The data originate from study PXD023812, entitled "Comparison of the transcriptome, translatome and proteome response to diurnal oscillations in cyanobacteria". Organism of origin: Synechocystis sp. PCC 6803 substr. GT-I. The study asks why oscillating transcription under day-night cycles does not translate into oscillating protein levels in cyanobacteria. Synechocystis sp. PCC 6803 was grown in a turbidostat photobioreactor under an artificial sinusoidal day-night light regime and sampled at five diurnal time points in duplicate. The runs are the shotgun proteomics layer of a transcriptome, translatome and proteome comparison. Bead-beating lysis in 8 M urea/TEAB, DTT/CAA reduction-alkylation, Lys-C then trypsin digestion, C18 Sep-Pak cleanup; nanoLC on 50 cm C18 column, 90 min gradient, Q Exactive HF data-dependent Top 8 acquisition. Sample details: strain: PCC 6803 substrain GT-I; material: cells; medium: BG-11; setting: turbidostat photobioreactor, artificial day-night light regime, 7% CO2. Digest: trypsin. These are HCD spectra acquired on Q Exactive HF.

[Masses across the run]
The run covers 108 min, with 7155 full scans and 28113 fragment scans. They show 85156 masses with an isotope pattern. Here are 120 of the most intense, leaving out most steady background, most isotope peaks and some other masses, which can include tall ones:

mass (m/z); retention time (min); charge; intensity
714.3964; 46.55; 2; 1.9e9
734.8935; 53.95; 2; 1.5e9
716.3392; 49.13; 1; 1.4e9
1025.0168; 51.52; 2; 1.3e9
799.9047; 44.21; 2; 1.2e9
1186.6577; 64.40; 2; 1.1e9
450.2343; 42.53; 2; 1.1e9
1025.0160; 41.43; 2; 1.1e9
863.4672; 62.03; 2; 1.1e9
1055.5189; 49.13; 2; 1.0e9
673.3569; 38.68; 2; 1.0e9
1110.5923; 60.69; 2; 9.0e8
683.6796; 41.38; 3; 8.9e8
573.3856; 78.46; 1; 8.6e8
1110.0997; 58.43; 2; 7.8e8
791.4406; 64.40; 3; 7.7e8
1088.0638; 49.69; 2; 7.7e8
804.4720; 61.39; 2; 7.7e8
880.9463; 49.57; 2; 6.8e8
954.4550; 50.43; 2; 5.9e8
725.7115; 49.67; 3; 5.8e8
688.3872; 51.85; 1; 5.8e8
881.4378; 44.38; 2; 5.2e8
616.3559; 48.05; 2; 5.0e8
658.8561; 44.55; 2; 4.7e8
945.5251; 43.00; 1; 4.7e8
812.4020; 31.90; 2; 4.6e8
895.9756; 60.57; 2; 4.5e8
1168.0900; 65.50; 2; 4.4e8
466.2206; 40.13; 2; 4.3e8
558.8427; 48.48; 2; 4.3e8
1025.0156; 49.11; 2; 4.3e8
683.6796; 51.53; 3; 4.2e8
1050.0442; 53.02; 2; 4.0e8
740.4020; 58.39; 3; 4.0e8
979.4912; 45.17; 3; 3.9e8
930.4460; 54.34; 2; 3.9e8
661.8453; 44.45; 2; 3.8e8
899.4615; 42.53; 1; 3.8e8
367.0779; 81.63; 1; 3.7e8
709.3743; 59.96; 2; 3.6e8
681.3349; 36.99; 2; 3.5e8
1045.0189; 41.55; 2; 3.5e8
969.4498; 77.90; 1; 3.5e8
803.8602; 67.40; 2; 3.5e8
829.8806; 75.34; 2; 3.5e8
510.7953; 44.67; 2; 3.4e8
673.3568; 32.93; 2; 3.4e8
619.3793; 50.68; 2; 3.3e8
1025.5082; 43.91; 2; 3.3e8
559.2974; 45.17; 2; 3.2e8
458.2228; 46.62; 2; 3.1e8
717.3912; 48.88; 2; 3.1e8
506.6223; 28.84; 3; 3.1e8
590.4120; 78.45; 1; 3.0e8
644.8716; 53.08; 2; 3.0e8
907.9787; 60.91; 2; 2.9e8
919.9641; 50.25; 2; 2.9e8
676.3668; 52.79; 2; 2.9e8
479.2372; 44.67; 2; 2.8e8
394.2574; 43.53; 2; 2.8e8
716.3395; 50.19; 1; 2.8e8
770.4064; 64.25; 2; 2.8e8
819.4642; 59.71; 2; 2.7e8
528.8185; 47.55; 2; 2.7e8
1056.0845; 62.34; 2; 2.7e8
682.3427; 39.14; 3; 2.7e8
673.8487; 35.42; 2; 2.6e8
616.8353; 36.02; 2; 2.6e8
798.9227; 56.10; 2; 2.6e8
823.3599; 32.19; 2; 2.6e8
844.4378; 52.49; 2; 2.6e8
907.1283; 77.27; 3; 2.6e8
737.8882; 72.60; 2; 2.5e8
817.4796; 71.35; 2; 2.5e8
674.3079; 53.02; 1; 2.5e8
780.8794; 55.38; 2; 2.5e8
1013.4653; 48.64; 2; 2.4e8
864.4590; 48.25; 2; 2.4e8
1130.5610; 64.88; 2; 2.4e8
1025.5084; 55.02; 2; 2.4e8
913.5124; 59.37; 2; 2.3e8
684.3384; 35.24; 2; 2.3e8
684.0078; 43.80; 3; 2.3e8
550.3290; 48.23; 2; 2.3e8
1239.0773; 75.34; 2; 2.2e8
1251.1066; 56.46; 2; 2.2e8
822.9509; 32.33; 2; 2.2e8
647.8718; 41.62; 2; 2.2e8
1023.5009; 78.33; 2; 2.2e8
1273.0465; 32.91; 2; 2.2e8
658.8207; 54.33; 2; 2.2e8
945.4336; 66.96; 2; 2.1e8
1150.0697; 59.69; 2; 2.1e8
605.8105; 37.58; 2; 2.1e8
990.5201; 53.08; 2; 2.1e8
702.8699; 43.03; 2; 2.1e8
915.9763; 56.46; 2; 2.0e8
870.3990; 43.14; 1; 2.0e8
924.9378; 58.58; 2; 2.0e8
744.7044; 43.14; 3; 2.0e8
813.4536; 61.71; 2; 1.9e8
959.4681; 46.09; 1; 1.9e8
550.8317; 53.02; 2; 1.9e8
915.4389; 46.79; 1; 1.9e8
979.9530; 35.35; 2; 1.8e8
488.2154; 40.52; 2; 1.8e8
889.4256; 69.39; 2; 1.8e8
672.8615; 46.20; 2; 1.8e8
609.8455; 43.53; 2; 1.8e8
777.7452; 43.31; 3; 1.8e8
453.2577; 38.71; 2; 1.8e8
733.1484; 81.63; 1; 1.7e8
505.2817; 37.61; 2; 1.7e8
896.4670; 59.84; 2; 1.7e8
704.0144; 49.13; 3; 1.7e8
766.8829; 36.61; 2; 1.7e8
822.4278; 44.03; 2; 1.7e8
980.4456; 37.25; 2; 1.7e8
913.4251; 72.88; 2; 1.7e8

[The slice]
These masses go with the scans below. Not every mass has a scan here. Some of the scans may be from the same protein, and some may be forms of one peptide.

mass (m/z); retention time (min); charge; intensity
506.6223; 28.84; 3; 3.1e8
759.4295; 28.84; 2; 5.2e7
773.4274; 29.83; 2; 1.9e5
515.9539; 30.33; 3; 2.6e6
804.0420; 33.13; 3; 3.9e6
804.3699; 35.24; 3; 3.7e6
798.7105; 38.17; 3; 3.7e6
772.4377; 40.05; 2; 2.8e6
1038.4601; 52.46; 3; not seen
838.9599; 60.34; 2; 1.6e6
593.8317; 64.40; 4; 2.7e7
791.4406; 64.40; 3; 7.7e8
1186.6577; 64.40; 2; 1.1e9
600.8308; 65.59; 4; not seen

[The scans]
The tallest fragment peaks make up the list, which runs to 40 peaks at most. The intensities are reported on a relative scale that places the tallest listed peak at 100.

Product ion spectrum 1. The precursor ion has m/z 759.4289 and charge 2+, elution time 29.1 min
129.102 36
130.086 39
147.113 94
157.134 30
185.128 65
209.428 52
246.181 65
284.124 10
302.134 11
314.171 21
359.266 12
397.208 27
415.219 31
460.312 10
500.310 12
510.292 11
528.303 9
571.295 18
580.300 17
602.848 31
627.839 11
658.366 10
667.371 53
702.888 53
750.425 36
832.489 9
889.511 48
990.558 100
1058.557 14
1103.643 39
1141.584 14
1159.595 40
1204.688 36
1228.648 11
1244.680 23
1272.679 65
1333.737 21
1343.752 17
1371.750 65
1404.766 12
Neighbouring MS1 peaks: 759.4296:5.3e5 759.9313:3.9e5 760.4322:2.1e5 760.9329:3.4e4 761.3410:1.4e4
Likeliest peptide: IAETLTGSRETIVK
Probability: 0.99
Peak identities:
990.56	y9
147.11	y1
185.13	b2
1272.68	b12
246.18	y2
1371.75	b13
667.37	y12^2
702.89	y13^2
889.51	y8
1159.60	b11
1103.64	y10
130.09	y1-NH3
750.43	parent-H2O^2
1204.69	y11
129.10	y1-H2O
602.85	y11^2
415.22	b4
157.13	a2
397.21	b4-H2O
1244.68	a12
1333.74	y12
314.17	b3
571.30	b11-H2O^2
580.30	b11^2
1343.75	a13
1141.58	b11-H2O
1058.56	b10
359.27	y3
1404.77	y13
500.31	a5
510.29	b5-H2O
627.84	b12-H2O^2
302.13	internal-AET
460.31	y4
658.37	y12-H2O^2
284.12	internal-AET-H2O
832.49	y7
528.30	b5

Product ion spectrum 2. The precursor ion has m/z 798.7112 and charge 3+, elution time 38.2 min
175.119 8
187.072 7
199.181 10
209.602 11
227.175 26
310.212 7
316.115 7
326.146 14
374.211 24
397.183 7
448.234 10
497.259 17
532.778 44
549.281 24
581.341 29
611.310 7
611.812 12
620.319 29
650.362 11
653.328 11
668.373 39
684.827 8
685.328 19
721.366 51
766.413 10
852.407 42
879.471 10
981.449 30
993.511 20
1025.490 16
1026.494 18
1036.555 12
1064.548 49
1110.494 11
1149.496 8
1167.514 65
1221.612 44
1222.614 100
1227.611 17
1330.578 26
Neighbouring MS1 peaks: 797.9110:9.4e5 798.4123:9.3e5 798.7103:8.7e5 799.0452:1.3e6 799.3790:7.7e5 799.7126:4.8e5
Likeliest peptide: RPDIVSPGGNAYGEEMTATC[Carbamidomethyl]LR
Probability: 0.99
Peak identities:
1167.51	y10
721.37	y6
1064.55	b11
532.78	b11^2
852.41	y7
668.37	b6
981.45	y8
581.34	b5
620.32	y5
1330.58	y11
549.28	y4
374.21	b7-H2O^2
993.51	b10
1227.61	b12
497.26	b10^2
326.15	internal-PGGN
1036.56	a11
650.36	b6-H2O
1110.49	y9
448.23	y3
879.47	b9
1149.50	y10-H2O
175.12	y1
187.07	internal-GE
316.12	internal-GEE
397.18	internal-PGGNA

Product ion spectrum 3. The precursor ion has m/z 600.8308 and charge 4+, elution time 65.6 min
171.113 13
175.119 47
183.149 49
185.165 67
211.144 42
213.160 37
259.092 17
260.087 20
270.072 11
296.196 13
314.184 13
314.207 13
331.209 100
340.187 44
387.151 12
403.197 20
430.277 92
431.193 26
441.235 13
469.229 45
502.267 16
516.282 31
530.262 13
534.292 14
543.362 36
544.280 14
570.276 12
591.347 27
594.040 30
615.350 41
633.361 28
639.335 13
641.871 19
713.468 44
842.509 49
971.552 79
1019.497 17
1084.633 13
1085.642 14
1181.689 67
Likeliest peptide: LVTYGVVS[Formyl]GDVTPIEEIGLVGVR
Probability: 0.80
Peak identities:
331.21	y3
430.28	y4
971.55	y9
185.17	a2
1181.69	y11
183.15	internal-PI-CO
842.51	y8
175.12	y1
469.23	internal-PIEE
713.47	y7
340.19	internal-PIE
211.14	internal-PI
615.35	b6-H2O
213.16	b2
543.36	y5
516.28	b5-H2O
633.36	b6
591.35	y11^2
641.87	y12^2
259.09	internal-EE
1019.50	b10
1085.64	y10+i
534.29	b5
314.18	y3-NH3
441.24	internal-TPIE
639.34	internal-PIEEIG
296.20	b3-H2O
1084.63	y10
171.11	internal-IG
314.21	b3
387.15	internal-VS[Formyl]GD

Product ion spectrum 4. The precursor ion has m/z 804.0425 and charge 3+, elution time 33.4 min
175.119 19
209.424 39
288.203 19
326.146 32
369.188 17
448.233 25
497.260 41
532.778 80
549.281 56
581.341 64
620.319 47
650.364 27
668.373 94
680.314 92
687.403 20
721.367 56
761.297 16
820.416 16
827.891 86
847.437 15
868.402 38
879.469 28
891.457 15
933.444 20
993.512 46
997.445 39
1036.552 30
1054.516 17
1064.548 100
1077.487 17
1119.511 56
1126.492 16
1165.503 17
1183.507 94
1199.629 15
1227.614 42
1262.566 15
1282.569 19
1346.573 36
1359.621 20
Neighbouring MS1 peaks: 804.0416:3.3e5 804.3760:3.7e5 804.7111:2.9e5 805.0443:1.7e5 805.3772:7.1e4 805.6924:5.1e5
Against scan 2, this peptide measures about 15.99 Da heavier. The peaks in common include scan 2's b11, b11^2, b12, y1, y3, y4, y5 and y6. Shifted by that mass: scan 2's y7 to 868.40, y8 to 997.45, y9 to 1126.49, y10 to 1183.51, y11 to 1346.57.
Likeliest peptide: RPDIVSPGGNAYGEEM[Oxidation]TATC[Carbamidomethyl]LR
Probability: 0.99
Peak identities:
1064.55	b11
1183.51	y10
668.37	b6
532.78	b11^2
581.34	b5
721.37	y6
1119.51	y10-CH4SO
549.28	y4
620.32	y5
993.51	b10
1227.61	b12
497.26	b10^2
997.45	y8
868.40	y7
1346.57	y11
326.15	internal-PGGN
1036.55	a11
879.47	b9
650.36	b6-H2O
448.23	y3
933.44	y8-CH4SO
175.12	y1
1282.57	y11-CH4SO
288.20	y2
369.19	b3
1165.50	y10-H2O
1126.49	y9

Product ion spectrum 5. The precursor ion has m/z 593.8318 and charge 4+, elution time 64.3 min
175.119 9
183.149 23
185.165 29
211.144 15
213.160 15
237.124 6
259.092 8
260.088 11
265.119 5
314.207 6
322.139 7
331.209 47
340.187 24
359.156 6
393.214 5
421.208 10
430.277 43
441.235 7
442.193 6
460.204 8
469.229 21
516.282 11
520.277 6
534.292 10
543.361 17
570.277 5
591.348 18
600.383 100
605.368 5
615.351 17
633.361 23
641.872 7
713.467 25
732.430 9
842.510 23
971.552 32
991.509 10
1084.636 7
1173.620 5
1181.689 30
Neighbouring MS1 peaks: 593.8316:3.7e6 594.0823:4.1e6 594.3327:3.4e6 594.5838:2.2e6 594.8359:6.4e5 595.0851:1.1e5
Likeliest peptide: LVTYGVVSGDVTPIEEIGLVGVR
Probability: 0.99
Peak identities:
600.38	y6
331.21	y3
430.28	y4
971.55	y9
1181.69	y11
185.17	a2
713.47	y7
340.19	internal-PIE
633.36	b6
842.51	y8
183.15	internal-PI-CO
469.23	internal-PIEE
591.35	y11^2
615.35	b6-H2O
543.36	y5
211.14	internal-PI
213.16	b2
260.09	internal-SGD
516.28	b5-H2O
421.21	internal-VTYG
534.29	b5
991.51	b10
732.43	b7
175.12	y1
259.09	internal-EE
1084.64	y10
441.24	internal-TPIE
641.87	y12^2
322.14	internal-TYG
237.12	internal-TY-CO
359.16	internal-VSGD
314.21	b3
605.37	a6
265.12	internal-TY
1173.62	b12-H2O

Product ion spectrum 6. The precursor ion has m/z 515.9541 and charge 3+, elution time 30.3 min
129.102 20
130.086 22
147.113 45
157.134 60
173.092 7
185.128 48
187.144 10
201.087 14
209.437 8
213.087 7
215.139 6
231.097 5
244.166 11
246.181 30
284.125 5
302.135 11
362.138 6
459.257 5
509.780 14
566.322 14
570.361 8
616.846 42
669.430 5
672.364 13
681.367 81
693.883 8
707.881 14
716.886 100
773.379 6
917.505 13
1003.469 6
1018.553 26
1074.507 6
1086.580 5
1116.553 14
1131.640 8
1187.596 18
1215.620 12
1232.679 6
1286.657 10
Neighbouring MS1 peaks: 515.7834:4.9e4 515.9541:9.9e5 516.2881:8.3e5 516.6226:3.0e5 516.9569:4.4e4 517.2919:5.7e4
Relative to scan 1, the neutral mass is about 28.00 Da heavier. Shared peaks include that scan's b2, y1 and y2. Moved by the same mass: that scan's b11 to 1187.60, y8 to 917.51, y9 to 1018.55, y10 to 1131.64, y11 to 1232.68.
Likeliest peptide: IAETLTGS[Formyl]RETIVK
Probability: 0.50
Other contenders: IAETLTGSRET[Formyl]IVK - 0.35
Peak identities, taking the likeliest candidate:
716.89	y13^2
681.37	y12^2
157.13	a2
185.13	b2
147.11	y1
616.85	y11^2
246.18	y2
1018.55	y9
130.09	y1-NH3
129.10	y1-H2O
1187.60	b11
566.32	y10^2
201.09	internal-AE
707.88	y13-H2O^2
509.78	y9^2
917.51	y8
672.36	y12-H2O^2
302.14	internal-AET
187.14	internal-TL-CO
1131.64	y10
213.09	internal-ET-H2O
173.09	internal-AE-CO
215.14	internal-TL
1232.68	y11
459.26	y8^2
231.10	internal-ET
284.13	internal-AET-H2O

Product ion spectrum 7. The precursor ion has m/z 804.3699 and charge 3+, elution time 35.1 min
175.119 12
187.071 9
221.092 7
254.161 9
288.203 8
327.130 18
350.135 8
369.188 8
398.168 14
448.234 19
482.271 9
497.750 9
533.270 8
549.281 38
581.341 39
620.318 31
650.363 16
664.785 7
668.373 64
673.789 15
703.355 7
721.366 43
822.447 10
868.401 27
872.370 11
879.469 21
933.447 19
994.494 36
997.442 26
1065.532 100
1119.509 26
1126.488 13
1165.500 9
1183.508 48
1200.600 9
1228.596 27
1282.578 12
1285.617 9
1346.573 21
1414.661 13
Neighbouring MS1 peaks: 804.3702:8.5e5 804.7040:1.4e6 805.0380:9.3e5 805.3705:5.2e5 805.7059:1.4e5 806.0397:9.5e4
Compared with scan 4, this peptide measures about 0.98 Da heavier. Shared peaks include that scan's y4, y5, y6, y7, y8, y9, y10 and y11. Moved by the same mass, divided by the ion's charge: that scan's b10 to 994.49, b10^2 to 497.75, b11 to 1065.53, b11^2 to 533.27, b12 to 1228.60.
Likeliest peptide: RPDIVSPGGN[Deamidated]AYGEEM[Oxidation]TATC[Carbamidomethyl]LR
Probability: 0.99
Peak identities:
1065.53	b11
668.37	b6
1183.51	y10
721.37	y6
581.34	b5
549.28	y4
994.49	b10
620.32	y5
1228.60	b12
868.40	y7
1119.51	y10-CH4SO
997.44	y8
879.47	b9
1346.57	y11
933.45	y8-CH4SO
448.23	y3
327.13	internal-PGGN[Deamidated]
650.36	b6-H2O
673.79	y11^2
398.17	internal-PGGN[Deamidated]A
1414.66	b14
1126.49	y9
1282.58	y11-CH4SO
175.12	y1
872.37	y16^2
822.45	b8
497.75	b10^2
254.16	b2
1165.50	y10-H2O
1200.60	a12
187.07	internal-N[Deamidated]A
482.27	b4
1285.62	b13
288.20	y2
350.14	internal-N[Deamidated]AY
533.27	b11^2
369.19	b3
703.36	y6-H2O
664.79	y11-H2O^2
221.09	internal-YG

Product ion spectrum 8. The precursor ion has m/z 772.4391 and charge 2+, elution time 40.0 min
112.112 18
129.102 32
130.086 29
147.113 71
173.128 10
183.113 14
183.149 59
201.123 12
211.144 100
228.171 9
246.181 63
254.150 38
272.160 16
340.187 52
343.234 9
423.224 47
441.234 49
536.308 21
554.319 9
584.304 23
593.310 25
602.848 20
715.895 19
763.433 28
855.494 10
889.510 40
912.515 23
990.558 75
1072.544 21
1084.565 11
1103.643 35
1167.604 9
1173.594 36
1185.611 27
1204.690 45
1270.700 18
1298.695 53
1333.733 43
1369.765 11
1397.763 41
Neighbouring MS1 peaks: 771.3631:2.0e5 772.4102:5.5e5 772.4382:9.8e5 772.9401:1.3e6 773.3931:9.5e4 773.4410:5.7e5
Compared with scan 1, this peptide measures about 26.02 Da heavier. The peaks in common include scan 1's y1, y2, y8, y9, y10, y11, y11^2 and y12. Shifted by that mass: that scan's b2 to 211.14, b3 to 340.19, b4 to 441.23, b5 to 554.32, b10 to 1084.57.
Likeliest peptide: [Delta:H(2)C(2)]-IAETLTGSRETIVK
Probability: 0.70
Peak identities:
211.14	b2
990.56	y9
147.11	y1
246.18	y2
183.15	a2
1298.70	b12
340.19	b3
441.23	b4
423.22	b4-H2O
1204.69	y11
1333.73	y12
1397.76	b13
889.51	y8
254.15	internal-LTG-H2O
1103.64	y10
129.10	y1-H2O
130.09	y1-NH3
763.43	parent-H2O^2
1185.61	b11
593.31	b11^2
584.30	b11-H2O^2
536.31	b5-H2O
602.85	y11^2
1270.70	a12
112.11	a1
272.16	internal-LTG
1084.57	b10
1369.77	a13
1167.60	b11-H2O
228.17	y2-H2O
554.32	b5

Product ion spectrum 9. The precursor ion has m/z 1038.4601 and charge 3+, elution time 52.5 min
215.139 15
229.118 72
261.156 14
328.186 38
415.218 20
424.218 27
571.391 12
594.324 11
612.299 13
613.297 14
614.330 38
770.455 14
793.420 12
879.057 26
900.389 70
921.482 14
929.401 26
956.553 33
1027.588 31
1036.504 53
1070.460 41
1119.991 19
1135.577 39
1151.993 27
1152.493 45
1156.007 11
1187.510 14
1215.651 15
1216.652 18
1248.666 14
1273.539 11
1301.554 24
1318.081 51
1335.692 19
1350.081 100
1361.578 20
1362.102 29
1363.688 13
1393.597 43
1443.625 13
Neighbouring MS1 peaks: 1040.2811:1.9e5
Likeliest peptide: DIVSPGGNAYGEEM[Oxidation]TATC[Carbamidomethyl]LRDMDYYLR
Probability: 0.50
Other contenders: DIVSPGGNAYGEEMTATC[Carbamidomethyl]LRDM[Oxidation]DYYLR - 0.40
Peak identities, taking the likeliest candidate:
1350.08	y23^2
229.12	b2
1318.08	y23-CH4SO^2
1152.49	y18^2+i
1393.60	y24^2
1070.46	y17^2
614.33	y4
328.19	b3
1151.99	y18^2
929.40	y24^3
1301.55	y22^2
415.22	b4
1119.99	y18-CH4SO^2
1187.51	y19^2

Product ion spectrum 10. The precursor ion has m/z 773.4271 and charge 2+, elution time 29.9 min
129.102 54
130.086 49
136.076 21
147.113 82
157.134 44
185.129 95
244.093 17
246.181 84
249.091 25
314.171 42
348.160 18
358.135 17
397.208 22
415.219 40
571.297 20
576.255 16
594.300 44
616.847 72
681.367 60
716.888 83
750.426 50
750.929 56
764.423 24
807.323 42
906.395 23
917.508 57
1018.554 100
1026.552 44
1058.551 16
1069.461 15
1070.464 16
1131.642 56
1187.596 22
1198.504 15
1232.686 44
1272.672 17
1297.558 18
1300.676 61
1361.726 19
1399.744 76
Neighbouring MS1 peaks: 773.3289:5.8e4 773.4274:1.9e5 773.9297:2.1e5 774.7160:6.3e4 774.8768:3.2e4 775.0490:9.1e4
Against scan 1, this peptide measures about 28.00 Da heavier. Shared peaks include that scan's b2, b3, b4, b10, y1 and y2. Shifted by that mass, divided by the ion's charge: scan 1's b11 to 1187.60, b11^2 to 594.30, b12 to 1300.68, b13 to 1399.74, y8 to 917.51.
Likeliest peptide: IAETLTGSRET[Formyl]IVK
Probability: 0.75
Other contenders: IAETLTGS[Formyl]RETIVK - 0.10
Peak identities, taking the likeliest candidate:
1018.55	y9
185.13	b2
246.18	y2
716.89	y13^2
147.11	y1
1399.74	b13
616.85	y11^2
1300.68	b12
681.37	y12^2
917.51	y8
1131.64	y10
129.10	y1-H2O
130.09	y1-NH3
594.30	b11^2
157.13	a2
1232.69	y11
314.17	b3
415.22	b4
764.42	parent-H2O^2
1187.60	b11
397.21	b4-H2O
1361.73	y12
1058.55	b10

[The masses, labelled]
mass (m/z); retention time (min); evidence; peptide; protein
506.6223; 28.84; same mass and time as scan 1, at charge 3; IAETLTGSRETIVK; apcA
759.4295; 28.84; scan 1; IAETLTGSRETIVK; apcA
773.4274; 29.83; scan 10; IAETLTGSRET[Formyl]IVK (site uncertain); apcA
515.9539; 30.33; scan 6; IAETLTGS[Formyl]RETIVK (site uncertain); apcA
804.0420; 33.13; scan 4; RPDIVSPGGNAYGEEM[Oxidation]TATC[Carbamidomethyl]LR; apcA
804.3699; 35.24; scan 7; RPDIVSPGGN[Deamidated]AYGEEM[Oxidation]TATC[Carbamidomethyl]LR; apcA
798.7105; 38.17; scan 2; RPDIVSPGGNAYGEEMTATC[Carbamidomethyl]LR; apcA
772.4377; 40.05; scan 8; [Delta:H(2)C(2)]-IAETLTGSRETIVK (uncertain); apcA, if the peptide is right
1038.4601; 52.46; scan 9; DIVSPGGNAYGEEM[Oxidation]TATC[Carbamidomethyl]LRDMDYYLR (site uncertain); apcA
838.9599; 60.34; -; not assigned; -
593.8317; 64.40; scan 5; LVTYGVVSGDVTPIEEIGLVGVR; apcA
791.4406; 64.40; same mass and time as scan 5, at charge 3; LVTYGVVSGDVTPIEEIGLVGVR; apcA
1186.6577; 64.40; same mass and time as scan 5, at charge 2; LVTYGVVSGDVTPIEEIGLVGVR; apcA
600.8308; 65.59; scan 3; LVTYGVVS[Formyl]GDVTPIEEIGLVGVR (uncertain); apcA, if the peptide is right

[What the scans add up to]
- Scans 1, 2, 4, 5, 6, 7, 9 and 10: 4 peptides of Allophycocyanin alpha chain (apcA, Q01951). These scans cover residues 39-52 and 62-113 of its 161 residues. Scans 3 and 8 may belong here too.